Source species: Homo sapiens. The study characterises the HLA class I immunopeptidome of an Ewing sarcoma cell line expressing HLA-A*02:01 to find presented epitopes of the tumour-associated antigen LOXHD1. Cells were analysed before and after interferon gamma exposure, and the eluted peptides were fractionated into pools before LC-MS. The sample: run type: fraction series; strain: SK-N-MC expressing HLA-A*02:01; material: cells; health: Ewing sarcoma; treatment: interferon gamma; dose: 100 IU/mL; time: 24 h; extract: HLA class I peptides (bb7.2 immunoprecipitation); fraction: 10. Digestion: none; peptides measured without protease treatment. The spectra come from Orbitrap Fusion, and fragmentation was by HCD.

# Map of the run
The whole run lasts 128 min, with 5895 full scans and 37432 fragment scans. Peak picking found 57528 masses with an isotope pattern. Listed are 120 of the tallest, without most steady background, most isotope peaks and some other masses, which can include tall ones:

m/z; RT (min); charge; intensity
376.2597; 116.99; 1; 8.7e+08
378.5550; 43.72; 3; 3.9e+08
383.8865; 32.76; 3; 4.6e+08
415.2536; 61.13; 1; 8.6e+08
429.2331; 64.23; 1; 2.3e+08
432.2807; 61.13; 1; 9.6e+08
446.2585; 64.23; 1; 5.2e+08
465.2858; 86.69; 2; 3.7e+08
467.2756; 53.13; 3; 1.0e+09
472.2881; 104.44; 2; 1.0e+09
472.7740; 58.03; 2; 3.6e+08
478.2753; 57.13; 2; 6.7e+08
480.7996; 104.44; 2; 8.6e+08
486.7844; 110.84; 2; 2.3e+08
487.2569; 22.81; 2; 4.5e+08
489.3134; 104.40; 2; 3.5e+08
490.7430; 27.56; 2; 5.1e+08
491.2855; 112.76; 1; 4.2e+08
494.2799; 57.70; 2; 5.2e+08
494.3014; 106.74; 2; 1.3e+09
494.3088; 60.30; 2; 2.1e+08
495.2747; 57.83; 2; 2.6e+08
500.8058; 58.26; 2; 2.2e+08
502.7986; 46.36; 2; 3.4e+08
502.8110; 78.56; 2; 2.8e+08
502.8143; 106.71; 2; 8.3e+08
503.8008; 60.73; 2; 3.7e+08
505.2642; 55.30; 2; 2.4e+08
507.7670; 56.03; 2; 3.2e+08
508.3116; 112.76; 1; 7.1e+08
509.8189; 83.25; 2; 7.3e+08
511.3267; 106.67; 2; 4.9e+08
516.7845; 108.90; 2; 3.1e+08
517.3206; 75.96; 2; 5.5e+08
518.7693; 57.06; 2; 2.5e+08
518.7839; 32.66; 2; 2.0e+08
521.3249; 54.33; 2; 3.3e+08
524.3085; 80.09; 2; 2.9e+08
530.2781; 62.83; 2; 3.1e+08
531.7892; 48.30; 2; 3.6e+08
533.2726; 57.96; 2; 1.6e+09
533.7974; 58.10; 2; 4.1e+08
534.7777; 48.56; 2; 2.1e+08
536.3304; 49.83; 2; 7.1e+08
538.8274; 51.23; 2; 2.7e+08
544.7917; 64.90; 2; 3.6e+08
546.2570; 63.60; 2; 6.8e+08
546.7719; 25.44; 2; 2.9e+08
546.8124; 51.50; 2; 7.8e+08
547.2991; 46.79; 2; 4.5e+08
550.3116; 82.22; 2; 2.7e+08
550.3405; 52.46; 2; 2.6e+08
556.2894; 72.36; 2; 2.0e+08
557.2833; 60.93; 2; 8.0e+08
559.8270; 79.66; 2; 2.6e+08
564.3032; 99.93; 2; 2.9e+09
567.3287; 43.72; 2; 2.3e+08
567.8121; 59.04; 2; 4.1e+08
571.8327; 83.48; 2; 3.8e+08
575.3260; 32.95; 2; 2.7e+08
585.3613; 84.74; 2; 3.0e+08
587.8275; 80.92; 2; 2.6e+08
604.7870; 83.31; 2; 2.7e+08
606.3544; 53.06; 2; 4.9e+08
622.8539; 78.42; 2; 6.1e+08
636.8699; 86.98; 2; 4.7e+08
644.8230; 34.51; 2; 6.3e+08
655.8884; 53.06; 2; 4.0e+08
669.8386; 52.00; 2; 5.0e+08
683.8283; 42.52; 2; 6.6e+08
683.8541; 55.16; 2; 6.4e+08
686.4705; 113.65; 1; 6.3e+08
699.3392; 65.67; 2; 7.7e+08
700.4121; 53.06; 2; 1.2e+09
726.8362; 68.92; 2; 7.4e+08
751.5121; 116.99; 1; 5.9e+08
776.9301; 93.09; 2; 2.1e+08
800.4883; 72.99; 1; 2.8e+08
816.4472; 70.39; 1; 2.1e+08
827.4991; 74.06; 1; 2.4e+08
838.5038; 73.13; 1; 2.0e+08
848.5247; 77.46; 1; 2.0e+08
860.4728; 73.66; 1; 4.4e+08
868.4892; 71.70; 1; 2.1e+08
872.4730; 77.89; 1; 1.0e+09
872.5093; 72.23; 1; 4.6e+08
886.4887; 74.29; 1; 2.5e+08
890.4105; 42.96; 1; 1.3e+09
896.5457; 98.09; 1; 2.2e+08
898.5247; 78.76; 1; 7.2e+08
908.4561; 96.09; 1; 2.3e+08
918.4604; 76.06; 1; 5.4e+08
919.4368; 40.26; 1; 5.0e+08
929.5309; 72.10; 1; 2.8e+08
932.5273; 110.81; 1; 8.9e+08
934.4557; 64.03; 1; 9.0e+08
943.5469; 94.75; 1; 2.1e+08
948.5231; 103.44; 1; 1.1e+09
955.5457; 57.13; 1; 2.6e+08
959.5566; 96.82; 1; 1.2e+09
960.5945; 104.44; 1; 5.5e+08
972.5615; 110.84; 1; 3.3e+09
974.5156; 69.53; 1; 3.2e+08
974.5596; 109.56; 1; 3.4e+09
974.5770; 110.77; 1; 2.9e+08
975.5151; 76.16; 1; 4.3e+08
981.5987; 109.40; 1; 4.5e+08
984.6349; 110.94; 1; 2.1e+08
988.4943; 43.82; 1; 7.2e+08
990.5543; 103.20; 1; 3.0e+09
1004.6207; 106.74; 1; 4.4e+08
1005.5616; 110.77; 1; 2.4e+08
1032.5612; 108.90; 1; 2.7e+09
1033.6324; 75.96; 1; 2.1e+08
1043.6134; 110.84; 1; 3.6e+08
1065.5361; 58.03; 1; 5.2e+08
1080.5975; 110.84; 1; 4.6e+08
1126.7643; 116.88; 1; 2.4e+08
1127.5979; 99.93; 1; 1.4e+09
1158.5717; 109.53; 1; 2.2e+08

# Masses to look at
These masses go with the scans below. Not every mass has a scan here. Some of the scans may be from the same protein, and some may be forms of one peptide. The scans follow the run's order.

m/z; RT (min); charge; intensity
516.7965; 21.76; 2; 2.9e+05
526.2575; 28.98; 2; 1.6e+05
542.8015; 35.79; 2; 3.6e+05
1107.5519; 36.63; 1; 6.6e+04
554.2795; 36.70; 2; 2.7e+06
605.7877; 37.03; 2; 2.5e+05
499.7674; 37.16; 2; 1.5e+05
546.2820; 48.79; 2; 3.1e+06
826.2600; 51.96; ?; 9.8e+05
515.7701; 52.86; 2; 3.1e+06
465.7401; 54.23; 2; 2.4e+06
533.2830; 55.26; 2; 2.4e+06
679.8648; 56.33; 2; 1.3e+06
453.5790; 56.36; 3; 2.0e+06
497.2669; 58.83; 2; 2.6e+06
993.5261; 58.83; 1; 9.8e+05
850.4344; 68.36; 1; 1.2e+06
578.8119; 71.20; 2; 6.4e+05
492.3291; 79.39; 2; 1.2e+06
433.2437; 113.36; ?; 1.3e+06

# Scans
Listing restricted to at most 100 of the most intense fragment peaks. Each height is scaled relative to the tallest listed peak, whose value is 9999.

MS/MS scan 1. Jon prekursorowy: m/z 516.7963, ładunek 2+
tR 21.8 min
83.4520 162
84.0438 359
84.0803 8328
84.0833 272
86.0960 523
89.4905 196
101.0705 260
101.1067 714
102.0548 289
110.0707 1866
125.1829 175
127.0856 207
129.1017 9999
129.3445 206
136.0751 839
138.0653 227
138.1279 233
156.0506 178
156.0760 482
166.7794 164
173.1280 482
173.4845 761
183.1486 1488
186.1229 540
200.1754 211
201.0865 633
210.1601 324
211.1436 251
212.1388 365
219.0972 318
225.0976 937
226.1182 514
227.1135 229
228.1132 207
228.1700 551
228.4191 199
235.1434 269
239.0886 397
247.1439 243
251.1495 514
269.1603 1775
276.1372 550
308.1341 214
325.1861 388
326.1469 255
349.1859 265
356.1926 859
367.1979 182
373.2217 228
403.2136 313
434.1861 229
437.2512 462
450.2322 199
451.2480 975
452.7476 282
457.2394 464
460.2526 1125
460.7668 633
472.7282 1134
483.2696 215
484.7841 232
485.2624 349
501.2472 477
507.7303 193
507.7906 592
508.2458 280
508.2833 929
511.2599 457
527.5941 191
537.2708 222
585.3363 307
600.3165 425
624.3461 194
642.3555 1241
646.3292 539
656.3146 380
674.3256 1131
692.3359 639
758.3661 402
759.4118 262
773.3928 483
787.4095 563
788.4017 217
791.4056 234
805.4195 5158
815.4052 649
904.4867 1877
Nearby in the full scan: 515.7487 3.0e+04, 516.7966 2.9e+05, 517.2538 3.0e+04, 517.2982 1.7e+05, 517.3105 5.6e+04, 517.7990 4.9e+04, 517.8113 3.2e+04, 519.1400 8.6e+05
Matched peaks: 269.1603 (y2), 356.1926 (y3), 457.2394 (y4), 585.3363 (y5), 642.3555 (y6), 805.4195 (y7), 403.2136 (y7²⁺), 904.4867 (y8), 452.7476 (y8²⁺), 228.1700 (b2), 451.2480 (b8²⁺), 251.1495 (y2-H2O), 624.3461 (y6-H2O), 787.4095 (y7-H2O), 210.1601 (b2-H2O), 211.1436 (b2-NH3), 373.2217 (b3-H2O), 101.1067 (a1), 200.1754 (a2), 507.7906 (parent-H2O²⁺), 508.2833 (parent-NH3²⁺), 308.1341 (int. TSH-H2O), 326.1469 (int. TSH), 349.1859 (int. YGK), 450.2322 (int. YGKT), 84.0803 (immonium K-NH3), 86.0960 (immonium L/I), 110.0707 (immonium H), 136.0751 (immonium Y)
Peptide call: KVYGKTSHL, high, 99%
Source protein: Transcription factor Sp1 (SP1, P08047) (or a close relative)
Likely interfering peptide: KM[Oxidation]PQVSQEA/2 at m/z 517.25, with 219.0972 (y2), 276.1372 (b2), 434.1861 (y4), 501.2472 (b4), 600.3165 (b5), 758.3661 (y7), 815.4052 (b7)

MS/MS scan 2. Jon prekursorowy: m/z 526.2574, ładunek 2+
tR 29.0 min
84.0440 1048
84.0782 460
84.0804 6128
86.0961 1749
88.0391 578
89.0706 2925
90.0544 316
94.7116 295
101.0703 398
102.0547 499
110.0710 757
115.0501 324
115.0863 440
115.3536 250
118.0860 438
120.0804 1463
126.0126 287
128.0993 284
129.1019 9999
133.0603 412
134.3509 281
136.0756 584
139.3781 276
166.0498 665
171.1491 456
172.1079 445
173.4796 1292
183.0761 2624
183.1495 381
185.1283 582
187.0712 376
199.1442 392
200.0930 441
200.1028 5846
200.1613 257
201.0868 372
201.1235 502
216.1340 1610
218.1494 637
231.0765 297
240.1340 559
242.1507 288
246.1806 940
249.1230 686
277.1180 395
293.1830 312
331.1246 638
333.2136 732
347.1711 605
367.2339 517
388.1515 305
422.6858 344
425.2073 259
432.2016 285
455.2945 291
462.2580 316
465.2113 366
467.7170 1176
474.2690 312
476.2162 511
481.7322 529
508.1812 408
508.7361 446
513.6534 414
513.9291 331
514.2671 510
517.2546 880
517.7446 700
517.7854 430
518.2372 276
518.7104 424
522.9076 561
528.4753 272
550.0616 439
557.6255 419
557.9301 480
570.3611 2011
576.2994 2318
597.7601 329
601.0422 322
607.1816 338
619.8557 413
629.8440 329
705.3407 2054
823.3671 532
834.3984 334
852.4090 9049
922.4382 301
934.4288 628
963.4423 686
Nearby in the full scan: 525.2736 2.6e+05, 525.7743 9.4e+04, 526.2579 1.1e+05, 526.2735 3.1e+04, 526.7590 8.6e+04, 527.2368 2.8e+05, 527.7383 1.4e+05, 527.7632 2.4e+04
Matched peaks: 118.0860 (y1), 246.1806 (y2), 333.2136 (y3), 462.2580 (y4), 576.2994 (y6), 705.3407 (y7), 852.4090 (y8), 200.1028 (b2), 347.1711 (b3), 476.2162 (b4), 934.4288 (b9), 467.7170 (b9²⁺), 834.3984 (y8-H2O), 963.4423 (y9-NH3), 481.7322 (y9-H2O²⁺), 183.0761 (b2-NH3), 172.1079 (a2), 517.2546 (parent-H2O²⁺), 517.7446 (parent-NH3²⁺), 331.1246 (int. GGES), 84.0440 (immonium E-H2O), 84.0804 (immonium K-NH3), 101.0703 (immonium Q), 102.0547 (immonium E), 120.0804 (immonium F)
Peptide call: AQFEGGESKV, high, 99%
Source protein: Transformation/transcription domain-associated protein (TRRAP, Q9Y4A5)

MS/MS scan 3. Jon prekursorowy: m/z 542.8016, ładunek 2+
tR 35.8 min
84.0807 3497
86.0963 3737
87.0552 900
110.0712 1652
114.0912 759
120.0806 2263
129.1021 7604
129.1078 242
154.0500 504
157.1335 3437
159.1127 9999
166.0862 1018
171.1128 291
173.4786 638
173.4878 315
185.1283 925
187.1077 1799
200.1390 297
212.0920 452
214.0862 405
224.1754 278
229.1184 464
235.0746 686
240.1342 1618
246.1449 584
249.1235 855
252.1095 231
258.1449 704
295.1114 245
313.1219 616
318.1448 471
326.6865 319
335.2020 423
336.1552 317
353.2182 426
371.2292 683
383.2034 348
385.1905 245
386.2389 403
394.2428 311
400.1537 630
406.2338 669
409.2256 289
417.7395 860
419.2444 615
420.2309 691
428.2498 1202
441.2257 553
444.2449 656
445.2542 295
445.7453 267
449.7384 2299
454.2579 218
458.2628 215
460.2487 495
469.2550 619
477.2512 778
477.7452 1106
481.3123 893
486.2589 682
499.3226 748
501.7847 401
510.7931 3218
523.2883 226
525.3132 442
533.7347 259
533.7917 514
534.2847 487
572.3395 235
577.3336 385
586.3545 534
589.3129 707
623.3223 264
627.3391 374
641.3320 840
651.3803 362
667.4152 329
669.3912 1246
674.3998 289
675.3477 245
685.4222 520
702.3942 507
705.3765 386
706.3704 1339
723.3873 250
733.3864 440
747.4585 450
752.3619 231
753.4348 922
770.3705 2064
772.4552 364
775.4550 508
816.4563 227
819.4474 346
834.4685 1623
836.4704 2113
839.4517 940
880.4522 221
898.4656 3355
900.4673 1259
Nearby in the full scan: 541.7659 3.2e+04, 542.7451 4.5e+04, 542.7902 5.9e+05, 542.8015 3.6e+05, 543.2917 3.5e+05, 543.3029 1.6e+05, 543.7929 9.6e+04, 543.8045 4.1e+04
Matched peaks: 246.1449 (y2), 383.2034 (y3), 753.4348 (y6), 900.4673 (y7), 185.1283 (b2), 589.3129 (b5), 702.3942 (b6), 839.4517 (b7), 420.2309 (b7²⁺), 477.2512 (b8²⁺), 114.0912 (y1-H2O), 229.1184 (y2-NH3), 240.1342 (y4-NH3²⁺), 836.4704 (y7-CH4SO), 525.3132 (b5-CH4SO), 775.4550 (b7-CH4SO), 157.1335 (a2), 674.3998 (a6), 533.7917 (parent-H2O²⁺), 534.2847 (parent-NH3²⁺), 86.0963 (immonium L/I), 87.0552 (immonium N), 110.0712 (immonium H)
Peptide call: AIM[Oxidation]TRLHNL, high, 99%
Source protein: Transformation/transcription domain-associated protein (TRRAP, Q9Y4A5)

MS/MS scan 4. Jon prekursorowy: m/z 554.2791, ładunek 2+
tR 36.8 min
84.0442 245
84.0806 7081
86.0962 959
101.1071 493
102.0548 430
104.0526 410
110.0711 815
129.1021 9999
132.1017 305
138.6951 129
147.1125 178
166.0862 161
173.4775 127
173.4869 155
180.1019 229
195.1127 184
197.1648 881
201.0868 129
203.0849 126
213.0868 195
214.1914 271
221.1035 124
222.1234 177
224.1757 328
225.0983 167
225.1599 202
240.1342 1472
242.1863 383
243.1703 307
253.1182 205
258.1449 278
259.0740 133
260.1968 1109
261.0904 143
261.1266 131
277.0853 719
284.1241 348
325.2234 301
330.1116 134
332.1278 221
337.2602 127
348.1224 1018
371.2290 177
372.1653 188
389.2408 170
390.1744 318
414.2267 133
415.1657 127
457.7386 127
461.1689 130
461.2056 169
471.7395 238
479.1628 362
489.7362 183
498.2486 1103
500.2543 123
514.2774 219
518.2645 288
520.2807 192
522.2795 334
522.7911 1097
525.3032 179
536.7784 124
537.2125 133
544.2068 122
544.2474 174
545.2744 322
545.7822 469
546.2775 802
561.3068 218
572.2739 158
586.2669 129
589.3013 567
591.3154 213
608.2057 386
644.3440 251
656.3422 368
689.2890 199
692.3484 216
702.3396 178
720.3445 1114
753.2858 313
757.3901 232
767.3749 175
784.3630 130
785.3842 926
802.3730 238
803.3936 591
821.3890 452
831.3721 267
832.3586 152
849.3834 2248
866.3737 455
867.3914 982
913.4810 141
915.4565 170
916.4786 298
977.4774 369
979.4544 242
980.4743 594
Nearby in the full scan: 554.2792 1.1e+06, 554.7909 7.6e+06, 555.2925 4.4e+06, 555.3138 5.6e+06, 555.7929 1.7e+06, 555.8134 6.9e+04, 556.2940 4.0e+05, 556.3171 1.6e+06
Matched peaks: 166.0862 (y1), 253.1182 (y2), 390.1744 (y3), 537.2125 (y4), 753.2858 (y6), 866.3737 (y7), 979.4544 (y8), 242.1863 (b2), 471.7395 (b8²⁺), 372.1653 (y3-H2O), 689.2890 (y6-CH4SO), 802.3730 (y7-CH4SO), 915.4565 (y8-CH4SO), 224.1757 (b2-H2O), 225.1599 (b2-NH3), 337.2602 (b3-H2O), 101.1071 (a1), 214.1914 (a2), 522.2795 (parent-CH4SO²⁺), 545.2744 (parent-H2O²⁺), 84.0442 (immonium E-H2O), 84.0806 (immonium K-NH3), 86.0962 (immonium L/I), 102.0548 (immonium E), 104.0526 (immonium M), 110.0711 (immonium H)
Peptide call: KLISEM[Oxidation]HSF, fairly high, 90%
Source protein: Gamma-interferon-inducible protein 16 (IFI16, Q16666)
Likely interfering peptide: KIM[Oxidation]EAMEKL/2 at m/z 554.79, with 132.1017 (y1), 260.1968 (y2), 389.2408 (y3), 518.2645 (b4), 520.2807 (y4), 589.3013 (b5), 591.3154 (y5), 720.3445 (b6), 849.3834 (b7), 867.3914 (y7), 977.4774 (b8), 980.4743 (y8)

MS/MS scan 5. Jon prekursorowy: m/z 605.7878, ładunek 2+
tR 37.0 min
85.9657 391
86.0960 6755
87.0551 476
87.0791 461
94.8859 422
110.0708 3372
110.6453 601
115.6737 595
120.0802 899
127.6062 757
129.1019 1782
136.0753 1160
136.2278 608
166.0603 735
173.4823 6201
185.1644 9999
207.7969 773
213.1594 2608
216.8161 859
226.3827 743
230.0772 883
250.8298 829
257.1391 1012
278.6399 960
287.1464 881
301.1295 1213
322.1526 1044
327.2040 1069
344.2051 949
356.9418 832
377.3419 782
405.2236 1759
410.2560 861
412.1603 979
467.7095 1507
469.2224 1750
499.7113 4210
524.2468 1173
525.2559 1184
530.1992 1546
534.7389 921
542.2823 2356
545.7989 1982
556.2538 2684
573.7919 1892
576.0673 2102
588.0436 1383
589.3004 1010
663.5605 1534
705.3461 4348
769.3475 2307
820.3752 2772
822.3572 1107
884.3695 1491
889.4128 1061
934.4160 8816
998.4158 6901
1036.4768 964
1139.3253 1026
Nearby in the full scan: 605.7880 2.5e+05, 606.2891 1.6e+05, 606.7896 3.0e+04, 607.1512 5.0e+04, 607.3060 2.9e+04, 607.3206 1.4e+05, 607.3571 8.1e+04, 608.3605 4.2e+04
Matched peaks: 322.1526 (y2), 469.2224 (y3), 769.3475 (y5), 884.3695 (y6), 998.4158 (y7), 499.7113 (y7²⁺), 556.2538 (y8²⁺), 213.1594 (b2), 327.2040 (b3), 889.4128 (b7), 405.2236 (y3-CH4SO), 542.2823 (y4-CH4SO), 705.3461 (y5-CH4SO), 820.3752 (y6-CH4SO), 934.4160 (y7-CH4SO), 467.7095 (y7-CH4SO²⁺), 185.1644 (a2), 573.7919 (parent-CH4SO²⁺), 230.0772 (int. ND), 301.1295 (int. YH), 530.1992 (int. NDYH), 86.0960 (immonium L/I), 87.0551 (immonium N), 110.0708 (immonium H), 120.0802 (immonium F), 136.0753 (immonium Y)
Peptide call: VINDYHFRM[Oxidation], high, 99%
Source protein: Gamma-interferon-inducible protein 16 (IFI16, Q16666)

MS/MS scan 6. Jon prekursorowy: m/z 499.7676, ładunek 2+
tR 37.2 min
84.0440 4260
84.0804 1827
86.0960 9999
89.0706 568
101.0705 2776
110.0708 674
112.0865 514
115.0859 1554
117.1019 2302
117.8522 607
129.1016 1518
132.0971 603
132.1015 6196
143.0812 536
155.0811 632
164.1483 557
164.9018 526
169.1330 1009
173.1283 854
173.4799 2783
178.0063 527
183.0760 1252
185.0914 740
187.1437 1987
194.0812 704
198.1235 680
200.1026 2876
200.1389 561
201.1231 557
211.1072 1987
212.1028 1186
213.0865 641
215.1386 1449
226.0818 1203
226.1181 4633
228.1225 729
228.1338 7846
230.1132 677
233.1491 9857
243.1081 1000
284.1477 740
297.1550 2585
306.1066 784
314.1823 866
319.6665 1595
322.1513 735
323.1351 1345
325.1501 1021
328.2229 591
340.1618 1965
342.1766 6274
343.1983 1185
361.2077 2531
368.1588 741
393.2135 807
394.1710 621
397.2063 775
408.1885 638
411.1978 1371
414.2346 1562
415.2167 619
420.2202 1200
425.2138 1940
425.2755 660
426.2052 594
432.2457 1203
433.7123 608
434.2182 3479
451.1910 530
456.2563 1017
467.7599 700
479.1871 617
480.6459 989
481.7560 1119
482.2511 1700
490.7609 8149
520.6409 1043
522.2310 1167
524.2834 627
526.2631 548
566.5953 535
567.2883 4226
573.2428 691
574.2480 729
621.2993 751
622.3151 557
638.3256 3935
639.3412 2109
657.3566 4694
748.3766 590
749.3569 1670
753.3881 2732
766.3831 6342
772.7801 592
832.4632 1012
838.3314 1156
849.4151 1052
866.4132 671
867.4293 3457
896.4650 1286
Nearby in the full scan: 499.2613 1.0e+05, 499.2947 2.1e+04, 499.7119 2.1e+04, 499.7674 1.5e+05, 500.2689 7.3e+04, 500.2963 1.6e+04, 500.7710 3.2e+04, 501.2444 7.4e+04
Matched peaks: 132.1015 (y1), 233.1491 (y2), 361.2077 (y3), 432.2457 (y4), 657.3566 (y6), 228.1338 (b2), 342.1766 (b3), 567.2883 (b5), 638.3256 (b6), 766.3831 (b7), 867.4293 (b8), 215.1386 (y2-H2O), 343.1983 (y3-H2O), 414.2346 (y4-H2O), 415.2167 (y4-NH3), 639.3412 (y6-H2O), 753.3881 (y7-H2O), 211.1072 (b2-NH3), 325.1501 (b3-NH3), 621.2993 (b6-NH3), 748.3766 (b7-H2O), 749.3569 (b7-NH3), 849.4151 (b8-H2O), 200.1389 (a2), 314.1823 (a3), 490.7609 (parent-H2O²⁺), 198.1235 (int. PQ-CO), 200.1026 (int. QA), 212.1028 (int. NP), 226.1181 (int. PQ), 230.1132 (int. QT), 243.1081 (int. QN), 297.1550 (int. PQA), 340.1618 (int. QNP), 411.1978 (int. NPQA), 425.2138 (int. PQAQ), 526.2631 (int. PQAQT), 84.0440 (immonium Q-NH3), 86.0960 (immonium L/I), 101.0705 (immonium Q)
Peptide call: VQNPQAQTI, high, 99%
Source protein: Transcription factor Sp1 (SP1, P08047)

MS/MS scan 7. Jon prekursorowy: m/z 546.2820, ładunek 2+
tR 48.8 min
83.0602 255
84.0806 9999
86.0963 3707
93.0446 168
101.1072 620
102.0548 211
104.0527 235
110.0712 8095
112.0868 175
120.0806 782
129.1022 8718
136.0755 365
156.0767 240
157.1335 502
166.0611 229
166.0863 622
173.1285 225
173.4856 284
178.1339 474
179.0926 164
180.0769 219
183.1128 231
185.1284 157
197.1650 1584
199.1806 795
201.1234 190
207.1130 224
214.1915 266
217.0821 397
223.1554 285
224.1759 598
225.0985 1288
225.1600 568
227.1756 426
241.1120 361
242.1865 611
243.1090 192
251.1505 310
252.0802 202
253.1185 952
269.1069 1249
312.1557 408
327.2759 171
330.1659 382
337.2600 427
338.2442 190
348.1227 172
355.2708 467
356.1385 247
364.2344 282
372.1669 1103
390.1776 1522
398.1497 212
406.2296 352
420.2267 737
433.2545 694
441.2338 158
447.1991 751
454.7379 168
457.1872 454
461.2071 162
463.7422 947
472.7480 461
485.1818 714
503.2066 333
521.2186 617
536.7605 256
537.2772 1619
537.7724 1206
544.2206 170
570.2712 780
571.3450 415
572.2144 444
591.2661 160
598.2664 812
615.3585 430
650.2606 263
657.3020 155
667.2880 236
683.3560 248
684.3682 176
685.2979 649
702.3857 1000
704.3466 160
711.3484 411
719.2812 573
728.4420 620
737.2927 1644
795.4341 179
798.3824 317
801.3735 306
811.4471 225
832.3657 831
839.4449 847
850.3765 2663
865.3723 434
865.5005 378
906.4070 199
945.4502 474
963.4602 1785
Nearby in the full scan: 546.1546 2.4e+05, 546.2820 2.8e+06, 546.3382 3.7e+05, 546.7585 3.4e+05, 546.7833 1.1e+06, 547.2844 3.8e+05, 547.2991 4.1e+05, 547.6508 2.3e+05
Against scan 4, this peptide measures about 15.99 Da lighter. Recurring here: that scan's b2, y1, y2 and y3. Shifted by that mass, divided by the ion's charge: scan 4's b8²⁺ to 463.7422, y4 to 521.2186, y6 to 737.2927, y7 to 850.3765, y8 to 963.4602.
Matched peaks: 166.0863 (y1), 253.1185 (y2), 390.1776 (y3), 521.2186 (y4), 650.2606 (y5), 737.2927 (y6), 850.3765 (y7), 963.4602 (y8), 242.1865 (b2), 355.2708 (b3), 571.3450 (b5), 702.3857 (b6), 839.4449 (b7), 420.2267 (b7²⁺), 463.7422 (b8²⁺), 372.1669 (y3-H2O), 503.2066 (y4-H2O), 719.2812 (y6-H2O), 832.3657 (y7-H2O), 945.4502 (y8-H2O), 224.1759 (b2-H2O), 225.1600 (b2-NH3), 337.2600 (b3-H2O), 338.2442 (b3-NH3), 454.7379 (b8-H2O²⁺), 101.1072 (a1), 214.1915 (a2), 327.2759 (a3), 811.4471 (a7), 537.2772 (parent-H2O²⁺), 537.7724 (parent-NH3²⁺), 173.1285 (int. IS-CO), 183.1128 (int. IS-H2O), 199.1806 (int. LI-CO), 201.1234 (int. IS), 217.0821 (int. SE), 225.0985 (int. HS), 227.1756 (int. LI), 241.1120 (int. MH-CO), 269.1069 (int. MH), 312.1557 (int. ISE-H2O), 330.1659 (int. ISE), 348.1227 (int. SEM), 356.1385 (int. MHS), 398.1497 (int. EMH), 461.2071 (int. ISEM), 485.1818 (int. SEMH), 84.0806 (immonium K-NH3), 86.0963 (immonium L/I), 102.0548 (immonium E), 104.0527 (immonium M), 110.0712 (immonium H), 120.0806 (immonium F)
Peptide call: KLISEMHSF, high, 99%
Source protein: Gamma-interferon-inducible protein 16 (IFI16, Q16666)

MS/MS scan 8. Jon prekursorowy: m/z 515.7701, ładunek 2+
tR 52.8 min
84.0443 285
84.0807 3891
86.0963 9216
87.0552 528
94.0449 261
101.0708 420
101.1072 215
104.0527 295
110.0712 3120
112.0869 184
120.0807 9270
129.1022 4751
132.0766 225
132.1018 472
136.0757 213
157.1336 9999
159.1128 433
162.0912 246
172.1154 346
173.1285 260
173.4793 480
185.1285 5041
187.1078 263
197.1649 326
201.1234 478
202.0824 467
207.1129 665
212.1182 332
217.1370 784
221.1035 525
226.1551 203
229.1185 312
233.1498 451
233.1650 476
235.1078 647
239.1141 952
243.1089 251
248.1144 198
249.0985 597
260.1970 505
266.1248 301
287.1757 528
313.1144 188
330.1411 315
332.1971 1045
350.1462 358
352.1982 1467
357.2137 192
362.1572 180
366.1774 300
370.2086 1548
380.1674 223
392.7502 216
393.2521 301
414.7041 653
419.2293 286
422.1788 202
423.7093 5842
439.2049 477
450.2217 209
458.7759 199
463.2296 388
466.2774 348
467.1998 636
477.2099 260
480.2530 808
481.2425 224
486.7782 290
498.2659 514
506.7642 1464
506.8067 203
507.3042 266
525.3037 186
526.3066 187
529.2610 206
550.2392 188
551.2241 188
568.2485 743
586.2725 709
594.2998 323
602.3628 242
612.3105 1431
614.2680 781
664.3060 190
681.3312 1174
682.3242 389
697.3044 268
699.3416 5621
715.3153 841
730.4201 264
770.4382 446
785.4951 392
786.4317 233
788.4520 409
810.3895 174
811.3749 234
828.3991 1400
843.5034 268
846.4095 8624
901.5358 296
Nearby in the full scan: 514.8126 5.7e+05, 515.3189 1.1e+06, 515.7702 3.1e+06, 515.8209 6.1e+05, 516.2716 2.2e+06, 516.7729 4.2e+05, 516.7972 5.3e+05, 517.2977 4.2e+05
Matched peaks: 132.1018 (y1), 233.1498 (y2), 612.3105 (y5), 699.3416 (y6), 846.4095 (y7), 423.7093 (y7²⁺), 185.1285 (b2), 332.1971 (b3), 419.2293 (b4), 450.2217 (b8²⁺), 594.2998 (y5-H2O), 681.3312 (y6-H2O), 828.3991 (y7-H2O), 414.7041 (y7-H2O²⁺), 157.1336 (a2), 506.7642 (parent-H2O²⁺), 207.1129 (int. FS-CO), 235.1078 (int. FS), 266.1248 (int. QH), 380.1674 (int. QHN), 467.1998 (int. SQHN), 84.0443 (immonium Q-NH3), 86.0963 (immonium L/I), 87.0552 (immonium N), 101.0708 (immonium Q), 110.0712 (immonium H), 120.0807 (immonium F)
Peptide call: IAFSQHNTI, low, 45% / IAFSQNHTI, low, 40%
The peaks leave doubt about the order of one residue pair.
Source protein: Attractin-like protein 1 (ATRNL1, Q5VV63), if the peptide is right
Likely interfering peptide: KIDISNVKI/2 at m/z 515.32, with 260.1970 (y2), 357.2137 (b3), 770.4382 (b7), 788.4520 (y7), 901.5358 (y8)

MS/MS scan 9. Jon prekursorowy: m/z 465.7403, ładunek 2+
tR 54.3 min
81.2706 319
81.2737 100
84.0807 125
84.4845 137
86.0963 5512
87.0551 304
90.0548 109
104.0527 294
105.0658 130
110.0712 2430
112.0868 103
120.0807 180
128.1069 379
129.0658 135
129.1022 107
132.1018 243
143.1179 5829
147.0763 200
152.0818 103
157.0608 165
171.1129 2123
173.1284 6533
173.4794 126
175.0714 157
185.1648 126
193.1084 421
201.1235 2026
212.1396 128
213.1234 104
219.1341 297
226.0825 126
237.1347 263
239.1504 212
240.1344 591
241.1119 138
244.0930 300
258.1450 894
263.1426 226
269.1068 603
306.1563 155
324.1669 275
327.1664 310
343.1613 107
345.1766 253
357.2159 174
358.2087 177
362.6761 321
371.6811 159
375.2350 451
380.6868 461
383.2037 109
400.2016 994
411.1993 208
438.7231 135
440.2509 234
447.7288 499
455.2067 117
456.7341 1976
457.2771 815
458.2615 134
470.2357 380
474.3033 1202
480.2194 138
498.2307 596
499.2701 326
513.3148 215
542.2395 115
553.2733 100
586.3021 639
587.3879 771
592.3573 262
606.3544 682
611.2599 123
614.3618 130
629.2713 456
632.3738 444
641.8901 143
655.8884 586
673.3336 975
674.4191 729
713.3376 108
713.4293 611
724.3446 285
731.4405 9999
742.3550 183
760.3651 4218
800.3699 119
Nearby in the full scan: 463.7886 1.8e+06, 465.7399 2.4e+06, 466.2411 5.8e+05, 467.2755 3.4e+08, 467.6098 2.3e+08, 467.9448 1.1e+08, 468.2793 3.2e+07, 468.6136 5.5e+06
Matched peaks: 132.1018 (y1), 263.1426 (y2), 400.2016 (y3), 499.2701 (y4), 586.3021 (y5), 673.3336 (y6), 760.3651 (y7), 380.6868 (y7²⁺), 171.1129 (b2), 258.1450 (b3), 345.1766 (b4), 742.3550 (y7-H2O), 371.6811 (y7-H2O²⁺), 240.1344 (b3-H2O), 327.1664 (b4-H2O), 143.1179 (a2), 456.7341 (parent-H2O²⁺), 147.0763 (int. SS-CO), 157.0608 (int. SS-H2O), 173.1284 (int. LS-CO), 175.0714 (int. SS), 201.1235 (int. LS), 237.1347 (int. VH), 241.1119 (int. HM-CO), 269.1068 (int. HM), 306.1563 (int. SVH-H2O), 324.1669 (int. SVH), 411.1993 (int. SSVH), 455.2067 (int. SVHM), 86.0963 (immonium L/I), 104.0527 (immonium M), 110.0712 (immonium H)
Peptide call: GLSSSVHML, high, 99%
Source protein: Tectonin beta-propeller repeat-containing protein 1 (TECPR1, Q7Z6L1)

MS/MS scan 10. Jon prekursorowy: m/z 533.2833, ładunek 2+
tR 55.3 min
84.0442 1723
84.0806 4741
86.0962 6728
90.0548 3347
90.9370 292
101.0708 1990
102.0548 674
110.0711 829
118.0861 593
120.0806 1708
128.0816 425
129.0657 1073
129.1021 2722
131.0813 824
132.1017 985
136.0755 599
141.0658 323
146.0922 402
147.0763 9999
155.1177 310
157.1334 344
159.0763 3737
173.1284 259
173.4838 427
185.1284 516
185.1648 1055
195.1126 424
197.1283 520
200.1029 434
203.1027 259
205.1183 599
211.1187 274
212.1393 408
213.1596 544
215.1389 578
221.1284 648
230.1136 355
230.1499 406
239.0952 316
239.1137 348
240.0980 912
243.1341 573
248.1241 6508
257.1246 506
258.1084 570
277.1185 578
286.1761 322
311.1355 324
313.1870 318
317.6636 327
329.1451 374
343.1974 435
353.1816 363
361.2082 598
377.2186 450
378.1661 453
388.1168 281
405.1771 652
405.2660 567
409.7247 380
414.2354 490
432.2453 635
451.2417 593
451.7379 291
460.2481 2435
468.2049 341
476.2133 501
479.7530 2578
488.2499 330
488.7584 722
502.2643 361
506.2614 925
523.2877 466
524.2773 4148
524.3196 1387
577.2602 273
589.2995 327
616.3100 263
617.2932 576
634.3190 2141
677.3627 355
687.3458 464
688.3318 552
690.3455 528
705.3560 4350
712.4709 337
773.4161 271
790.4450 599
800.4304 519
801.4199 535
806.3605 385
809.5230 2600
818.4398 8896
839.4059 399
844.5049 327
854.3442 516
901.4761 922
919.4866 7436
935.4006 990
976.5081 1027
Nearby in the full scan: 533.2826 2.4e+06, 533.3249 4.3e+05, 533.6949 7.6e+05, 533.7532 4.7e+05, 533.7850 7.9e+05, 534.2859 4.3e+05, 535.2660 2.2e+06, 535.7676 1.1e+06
Matched peaks: 90.0548 (y1), 147.0763 (y2), 248.1241 (y3), 361.2082 (y4), 432.2453 (y5), 230.1499 (b2), 377.2186 (b3), 506.2614 (b4), 634.3190 (b5), 317.6636 (b5²⁺), 705.3560 (b6), 353.1816 (b6²⁺), 818.4398 (b7), 409.7247 (b7²⁺), 919.4866 (b8), 460.2481 (b8²⁺), 976.5081 (b9), 488.7584 (b9²⁺), 129.0657 (y2-H2O), 230.1136 (y3-H2O), 343.1974 (y4-H2O), 414.2354 (y5-H2O), 212.1393 (b2-H2O), 488.2499 (b4-H2O), 616.3100 (b5-H2O), 617.2932 (b5-NH3), 687.3458 (b6-H2O), 688.3318 (b6-NH3), 800.4304 (b7-H2O), 801.4199 (b7-NH3), 901.4761 (b8-H2O), 451.2417 (b8-H2O²⁺), 451.7379 (b8-NH3²⁺), 479.7530 (b9-H2O²⁺), 677.3627 (a6), 790.4450 (a7), 524.2773 (parent-H2O²⁺), 131.0813 (int. TG-CO), 141.0658 (int. TG-H2O), 157.1334 (int. AL-CO), 159.0763 (int. TG), 185.1284 (int. AL), 197.1283 (int. LT-H2O), 200.1029 (int. QA), 215.1389 (int. LT), 240.0980 (int. EQ-H2O), 258.1084 (int. EQ), 277.1185 (int. FE), 286.1761 (int. ALT), 311.1355 (int. EQA-H2O), 313.1870 (int. QAL), 329.1451 (int. EQA), 378.1661 (int. TFE), 405.1771 (int. FEQ), 476.2133 (int. FEQA), 84.0442 (immonium E-H2O), 84.0806 (immonium K-NH3), 86.0962 (immonium L/I), 101.0708 (immonium Q), 102.0548 (immonium E), 120.0806 (immonium F)
Peptide call: KTFEQALTGA, high, 99%
Source protein: Transformation/transcription domain-associated protein (TRRAP, Q9Y4A5)

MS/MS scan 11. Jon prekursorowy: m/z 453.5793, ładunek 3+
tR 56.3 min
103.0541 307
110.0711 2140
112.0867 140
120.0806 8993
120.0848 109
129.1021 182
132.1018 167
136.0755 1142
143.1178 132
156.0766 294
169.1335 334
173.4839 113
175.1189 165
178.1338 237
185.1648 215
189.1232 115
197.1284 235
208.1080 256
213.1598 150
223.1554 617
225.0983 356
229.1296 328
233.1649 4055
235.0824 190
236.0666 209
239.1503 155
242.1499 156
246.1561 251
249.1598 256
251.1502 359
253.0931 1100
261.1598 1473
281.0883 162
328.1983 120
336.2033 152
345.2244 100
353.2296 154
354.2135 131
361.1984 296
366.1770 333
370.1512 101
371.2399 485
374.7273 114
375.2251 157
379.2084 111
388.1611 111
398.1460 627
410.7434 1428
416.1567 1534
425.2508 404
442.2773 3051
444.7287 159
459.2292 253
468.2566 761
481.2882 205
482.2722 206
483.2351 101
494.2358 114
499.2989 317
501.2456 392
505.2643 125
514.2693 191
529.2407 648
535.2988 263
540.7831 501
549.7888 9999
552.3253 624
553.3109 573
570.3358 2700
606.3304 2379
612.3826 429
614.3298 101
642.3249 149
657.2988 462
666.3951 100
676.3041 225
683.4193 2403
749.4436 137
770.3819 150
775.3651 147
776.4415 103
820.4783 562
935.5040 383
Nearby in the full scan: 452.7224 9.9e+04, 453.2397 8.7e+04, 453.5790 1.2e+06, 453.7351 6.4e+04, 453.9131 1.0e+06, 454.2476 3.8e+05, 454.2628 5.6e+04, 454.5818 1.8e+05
Matched peaks: 246.1561 (y2), 345.2244 (y3), 442.2773 (y4), 570.3358 (y5), 683.4193 (y6), 820.4783 (y7), 410.7434 (y7²⁺), 935.5040 (y8), 468.2566 (y8²⁺), 549.7888 (y9²⁺), 606.3304 (y10²⁺), 261.1598 (b2), 676.3041 (b5), 459.2292 (b7²⁺), 229.1296 (y2-NH3), 328.1983 (y3-NH3), 425.2508 (y4-NH3), 553.3109 (y5-NH3), 666.3951 (y6-NH3), 540.7831 (y9-H2O²⁺), 233.1649 (a2), 169.1335 (int. PV-CO), 197.1284 (int. PV), 223.1554 (int. HI-CO), 225.0983 (int. DH-CO), 242.1499 (int. IQ), 251.1502 (int. HI), 253.0931 (int. DH), 353.2296 (int. PVR), 366.1770 (int. DHI), 379.2084 (int. HIQ), 416.1567 (int. YDH), 481.2882 (int. QPVR), 494.2358 (int. DHIQ), 529.2407 (int. LYDH), 110.0711 (immonium H), 112.0867 (immonium R-NH3), 120.0806 (immonium F), 136.0755 (immonium Y)
Peptide call: FLYDHIQPVRA, high, 99%
Source protein: Transformation/transcription domain-associated protein (TRRAP, Q9Y4A5)

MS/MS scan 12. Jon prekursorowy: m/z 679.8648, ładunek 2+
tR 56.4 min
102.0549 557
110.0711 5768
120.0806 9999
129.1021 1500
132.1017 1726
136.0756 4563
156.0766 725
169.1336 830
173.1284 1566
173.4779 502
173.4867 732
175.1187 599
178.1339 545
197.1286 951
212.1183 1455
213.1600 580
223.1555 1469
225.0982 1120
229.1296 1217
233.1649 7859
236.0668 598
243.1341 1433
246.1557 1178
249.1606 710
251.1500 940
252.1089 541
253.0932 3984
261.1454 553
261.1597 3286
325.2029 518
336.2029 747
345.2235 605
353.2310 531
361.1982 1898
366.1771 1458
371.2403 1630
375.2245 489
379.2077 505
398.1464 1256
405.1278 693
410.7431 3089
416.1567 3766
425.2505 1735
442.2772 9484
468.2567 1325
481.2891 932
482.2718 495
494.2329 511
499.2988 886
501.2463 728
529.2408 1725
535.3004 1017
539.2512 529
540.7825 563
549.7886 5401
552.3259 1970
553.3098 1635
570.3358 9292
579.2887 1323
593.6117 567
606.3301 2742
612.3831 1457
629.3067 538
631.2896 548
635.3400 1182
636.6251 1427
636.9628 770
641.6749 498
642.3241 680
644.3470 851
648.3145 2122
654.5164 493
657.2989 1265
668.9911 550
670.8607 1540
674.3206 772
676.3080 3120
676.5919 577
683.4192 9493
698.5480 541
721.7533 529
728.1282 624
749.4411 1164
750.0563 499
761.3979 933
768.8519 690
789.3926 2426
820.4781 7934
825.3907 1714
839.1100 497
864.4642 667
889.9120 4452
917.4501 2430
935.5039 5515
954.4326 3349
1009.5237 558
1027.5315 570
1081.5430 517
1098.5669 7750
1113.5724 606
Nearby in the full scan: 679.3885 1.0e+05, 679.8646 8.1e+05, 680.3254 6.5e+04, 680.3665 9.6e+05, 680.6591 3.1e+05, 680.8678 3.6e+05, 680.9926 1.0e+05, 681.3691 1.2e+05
The same neutral mass as scan 11, in a different charge state and at about the same time. The peaks in common include that scan's y5, y6, y7, y7²⁺, y8, y8²⁺, y9²⁺ and y10²⁺.
Matched peaks: 246.1557 (y2), 345.2235 (y3), 442.2772 (y4), 570.3358 (y5), 683.4192 (y6), 820.4781 (y7), 410.7431 (y7²⁺), 935.5039 (y8), 468.2567 (y8²⁺), 1098.5669 (y9), 549.7886 (y9²⁺), 606.3301 (y10²⁺), 261.1597 (b2), 539.2512 (b4), 676.3080 (b5), 789.3926 (b6), 917.4501 (b7), 1113.5724 (b9), 635.3400 (b10²⁺), 229.1296 (y2-NH3), 425.2505 (y4-NH3), 553.3098 (y5-NH3), 1081.5430 (y9-NH3), 540.7825 (y9-H2O²⁺), 233.1649 (a2), 648.3145 (a5), 761.3979 (a6), 670.8607 (parent-H2O²⁺), 169.1336 (int. PV-CO), 197.1286 (int. PV), 223.1555 (int. HI-CO), 225.0982 (int. DH-CO), 251.1500 (int. HI), 253.0932 (int. DH), 353.2310 (int. PVR), 366.1771 (int. DHI), 379.2077 (int. HIQ), 416.1567 (int. YDH), 481.2891 (int. QPVR), 494.2329 (int. DHIQ), 529.2408 (int. LYDH), 110.0711 (immonium H), 120.0806 (immonium F), 136.0756 (immonium Y)
Peptide call: FLYDHIQPVRA, high, 99%
Source protein: Transformation/transcription domain-associated protein (TRRAP, Q9Y4A5)

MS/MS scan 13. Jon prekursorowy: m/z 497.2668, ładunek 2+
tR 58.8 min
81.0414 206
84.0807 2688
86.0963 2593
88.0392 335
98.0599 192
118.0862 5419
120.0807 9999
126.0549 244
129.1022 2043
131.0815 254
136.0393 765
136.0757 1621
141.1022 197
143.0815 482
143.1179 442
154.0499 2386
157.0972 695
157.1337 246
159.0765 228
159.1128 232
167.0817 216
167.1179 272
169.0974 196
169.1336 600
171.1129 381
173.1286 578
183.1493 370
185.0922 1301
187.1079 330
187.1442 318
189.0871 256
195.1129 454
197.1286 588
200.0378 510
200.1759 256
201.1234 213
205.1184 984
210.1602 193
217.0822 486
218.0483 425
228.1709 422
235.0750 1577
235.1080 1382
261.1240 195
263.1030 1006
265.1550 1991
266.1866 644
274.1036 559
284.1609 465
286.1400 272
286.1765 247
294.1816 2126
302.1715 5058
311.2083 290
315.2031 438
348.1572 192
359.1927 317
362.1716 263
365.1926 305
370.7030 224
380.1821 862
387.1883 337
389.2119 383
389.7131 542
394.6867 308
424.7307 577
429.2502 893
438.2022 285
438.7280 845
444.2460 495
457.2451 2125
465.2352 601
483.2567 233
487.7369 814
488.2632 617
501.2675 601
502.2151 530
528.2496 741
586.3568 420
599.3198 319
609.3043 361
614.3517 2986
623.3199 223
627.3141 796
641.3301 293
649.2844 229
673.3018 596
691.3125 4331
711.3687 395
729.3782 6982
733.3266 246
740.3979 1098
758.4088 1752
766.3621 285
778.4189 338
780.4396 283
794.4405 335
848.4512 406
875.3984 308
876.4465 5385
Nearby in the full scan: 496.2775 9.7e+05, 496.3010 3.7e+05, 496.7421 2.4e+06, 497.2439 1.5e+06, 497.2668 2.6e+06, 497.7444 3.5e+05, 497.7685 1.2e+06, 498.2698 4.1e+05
Matched peaks: 118.0862 (y1), 265.1550 (y2), 380.1821 (y3), 766.3621 (y7), 228.1709 (b2), 315.2031 (b3), 444.2460 (b4), 501.2675 (b5), 614.3517 (b6), 729.3782 (b7), 365.1926 (b7²⁺), 876.4465 (b8), 438.7280 (b8²⁺), 362.1716 (y3-H2O), 210.1602 (b2-H2O), 483.2567 (b5-H2O), 711.3687 (b7-H2O), 200.1759 (a2), 586.3568 (a6), 848.4512 (a8), 488.2632 (parent-H2O²⁺), 143.1179 (int. GI-CO), 159.1128 (int. VS-CO), 169.0974 (int. VS-H2O), 171.1129 (int. GI), 187.1079 (int. VS), 189.0871 (int. SE-CO), 217.0822 (int. SE), 235.1080 (int. DF-CO), 263.1030 (int. DF), 274.1036 (int. SEG), 286.1400 (int. GID), 387.1883 (int. SEGI), 84.0807 (immonium K-NH3), 86.0963 (immonium L/I), 88.0392 (immonium D), 120.0807 (immonium F)
Peptide call: KVSEGIDFV, high, 99%
Source protein: General transcription and DNA repair factor IIH helicase subunit XPD (ERCC2, P18074)
Likely interfering peptide: SM[Oxidation]PPVYPSV/2 at m/z 496.74, with 205.1184 (y2), 235.0750 (b2), 302.1715 (y3), 465.2352 (y4), 528.2496 (b5), 691.3125 (b6), 758.4088 (y7), 875.3984 (b8)

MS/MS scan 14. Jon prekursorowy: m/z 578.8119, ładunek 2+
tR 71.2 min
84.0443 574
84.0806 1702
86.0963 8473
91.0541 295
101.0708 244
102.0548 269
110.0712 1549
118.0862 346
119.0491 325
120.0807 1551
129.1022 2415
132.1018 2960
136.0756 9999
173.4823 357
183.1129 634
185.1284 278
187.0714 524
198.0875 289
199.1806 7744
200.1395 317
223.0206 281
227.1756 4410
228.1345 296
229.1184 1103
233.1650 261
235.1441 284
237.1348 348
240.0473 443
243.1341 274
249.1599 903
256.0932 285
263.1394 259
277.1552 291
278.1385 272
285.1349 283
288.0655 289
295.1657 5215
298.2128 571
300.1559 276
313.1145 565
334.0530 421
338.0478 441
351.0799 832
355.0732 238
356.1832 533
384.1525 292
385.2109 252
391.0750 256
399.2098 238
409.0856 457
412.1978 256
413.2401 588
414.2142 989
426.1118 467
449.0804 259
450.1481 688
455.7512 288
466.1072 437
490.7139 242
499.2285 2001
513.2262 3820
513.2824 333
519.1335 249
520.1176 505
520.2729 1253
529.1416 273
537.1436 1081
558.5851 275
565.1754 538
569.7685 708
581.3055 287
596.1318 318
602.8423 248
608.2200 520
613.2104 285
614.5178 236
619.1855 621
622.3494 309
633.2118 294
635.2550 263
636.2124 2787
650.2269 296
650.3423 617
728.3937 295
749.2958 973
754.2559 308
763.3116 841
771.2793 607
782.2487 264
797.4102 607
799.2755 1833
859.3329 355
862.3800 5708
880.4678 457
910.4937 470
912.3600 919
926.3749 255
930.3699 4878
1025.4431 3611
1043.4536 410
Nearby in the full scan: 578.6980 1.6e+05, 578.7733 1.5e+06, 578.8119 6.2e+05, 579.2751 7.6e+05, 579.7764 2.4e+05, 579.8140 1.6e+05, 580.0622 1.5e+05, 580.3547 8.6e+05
Matched peaks: 118.0862 (y1), 880.4678 (y7), 277.1552 (b2), 414.2142 (b3), 513.2824 (b4), 650.3423 (b5), 797.4102 (b6), 399.2098 (b6²⁺), 910.4937 (b7), 455.7512 (b7²⁺), 520.2729 (b8²⁺), 229.1184 (y2-H2O), 249.1599 (a2), 622.3494 (a5), 84.0443 (immonium E-H2O), 86.0963 (immonium L/I), 102.0548 (immonium E), 110.0712 (immonium H), 120.0807 (immonium F), 136.0756 (immonium Y)
Peptide call: YIHVHFLEV, high, 99%
Source protein: Actin-binding protein IPP (IPP, Q9Y573)

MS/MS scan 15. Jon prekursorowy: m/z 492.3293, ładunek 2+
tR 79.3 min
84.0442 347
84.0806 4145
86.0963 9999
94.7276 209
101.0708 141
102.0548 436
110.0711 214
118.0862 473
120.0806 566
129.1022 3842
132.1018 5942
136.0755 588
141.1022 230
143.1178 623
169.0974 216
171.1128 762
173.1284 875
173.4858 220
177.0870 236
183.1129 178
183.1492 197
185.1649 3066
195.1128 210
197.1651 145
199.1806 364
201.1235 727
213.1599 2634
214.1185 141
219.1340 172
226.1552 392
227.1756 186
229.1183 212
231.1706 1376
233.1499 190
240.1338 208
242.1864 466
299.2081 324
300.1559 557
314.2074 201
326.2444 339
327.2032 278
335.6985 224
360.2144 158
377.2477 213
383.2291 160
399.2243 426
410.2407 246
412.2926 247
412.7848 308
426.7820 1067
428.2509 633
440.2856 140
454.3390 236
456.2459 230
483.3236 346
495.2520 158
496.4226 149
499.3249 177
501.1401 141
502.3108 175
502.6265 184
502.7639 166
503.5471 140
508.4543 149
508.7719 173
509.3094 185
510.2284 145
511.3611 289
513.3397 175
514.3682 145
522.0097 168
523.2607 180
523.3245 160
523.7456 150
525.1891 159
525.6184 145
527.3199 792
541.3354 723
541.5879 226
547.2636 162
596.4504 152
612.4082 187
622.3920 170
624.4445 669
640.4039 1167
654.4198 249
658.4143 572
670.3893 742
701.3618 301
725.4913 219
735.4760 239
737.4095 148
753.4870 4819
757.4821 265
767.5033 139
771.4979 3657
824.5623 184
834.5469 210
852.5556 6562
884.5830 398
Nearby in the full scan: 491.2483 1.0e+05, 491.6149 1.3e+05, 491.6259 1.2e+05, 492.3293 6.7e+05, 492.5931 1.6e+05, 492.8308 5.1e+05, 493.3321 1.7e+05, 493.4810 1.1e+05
Matched peaks: 132.1018 (y1), 231.1706 (y2), 360.2144 (y3), 658.4143 (y6), 771.4979 (y7), 884.5830 (y8), 213.1599 (b2), 326.2444 (b3), 454.3390 (b4), 511.3611 (b5), 624.4445 (b6), 753.4870 (b7), 377.2477 (b7²⁺), 852.5556 (b8), 426.7820 (b8²⁺), 640.4039 (y6-H2O), 735.4760 (b7-H2O), 834.5469 (b8-H2O), 185.1649 (a2), 596.4504 (a6), 725.4913 (a7), 824.5623 (a8), 483.3236 (parent-H2O²⁺), 143.1178 (int. GL-CO), 171.1128 (int. GL), 199.1806 (int. LL-CO), 201.1235 (int. EV-CO), 227.1756 (int. LL), 229.1183 (int. EV), 242.1864 (int. LK), 299.2081 (int. LKG), 300.1559 (int. GLE), 399.2243 (int. GLEV), 412.2926 (int. LLKG), 428.2509 (int. KGLE), 84.0442 (immonium E-H2O), 84.0806 (immonium K-NH3), 86.0963 (immonium L/I), 102.0548 (immonium E)
Peptide call: VLLKGLEVI, high, 99%
Source protein: Gamma-interferon-inducible protein 16 (IFI16, Q16666) (or a close relative)

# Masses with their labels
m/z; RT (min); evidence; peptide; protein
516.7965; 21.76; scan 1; KVYGKTSHL; SP1 (or a close relative)
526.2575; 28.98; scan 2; AQFEGGESKV; TRRAP
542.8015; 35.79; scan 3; AIM[Oxidation]TRLHNL; TRRAP
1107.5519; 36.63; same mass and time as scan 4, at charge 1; KLISEM[Oxidation]HSF; IFI16
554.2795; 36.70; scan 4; KLISEM[Oxidation]HSF; IFI16
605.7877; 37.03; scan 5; VINDYHFRM[Oxidation]; IFI16
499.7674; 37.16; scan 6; VQNPQAQTI; SP1
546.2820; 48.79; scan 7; KLISEMHSF; IFI16
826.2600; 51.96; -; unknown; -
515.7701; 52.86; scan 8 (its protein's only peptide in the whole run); IAFSQHNTI (only a guess); ATRNL1, if the peptide is right (rests on one peptide)
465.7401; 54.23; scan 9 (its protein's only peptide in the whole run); GLSSSVHML; TECPR1 (rests on one peptide)
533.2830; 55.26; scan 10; KTFEQALTGA; TRRAP
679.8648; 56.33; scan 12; FLYDHIQPVRA; TRRAP
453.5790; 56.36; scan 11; FLYDHIQPVRA; TRRAP
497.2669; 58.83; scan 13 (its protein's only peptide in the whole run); KVSEGIDFV; ERCC2 (rests on one peptide)
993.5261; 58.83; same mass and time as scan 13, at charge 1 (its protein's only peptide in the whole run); KVSEGIDFV; ERCC2 (rests on one peptide)
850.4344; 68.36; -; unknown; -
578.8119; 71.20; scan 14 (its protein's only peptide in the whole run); YIHVHFLEV; IPP (rests on one peptide)
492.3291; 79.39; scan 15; VLLKGLEVI; IFI16 (or a close relative)
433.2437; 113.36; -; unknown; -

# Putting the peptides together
- Scans 1 and 6: 2 peptides of Transcription factor Sp1 (SP1, P08047). These scans cover residues 474-482 and 635-643 of its 785 residues. 1 of the peptides could also come from a close relative.
- Scans 2, 3, 10, 11 and 12: 4 peptides of Transformation/transcription domain-associated protein (TRRAP, Q9Y4A5). These scans cover residues 860-870, 1016-1025 and 3817-3835 of its 3859 residues.
- Scans 4, 5, 7 and 15: 3 peptides of Gamma-interferon-inducible protein 16 (IFI16, Q16666). These scans cover residues 9-24 and 377-385 of its 785 residues. 1 of the peptides could also come from a close relative.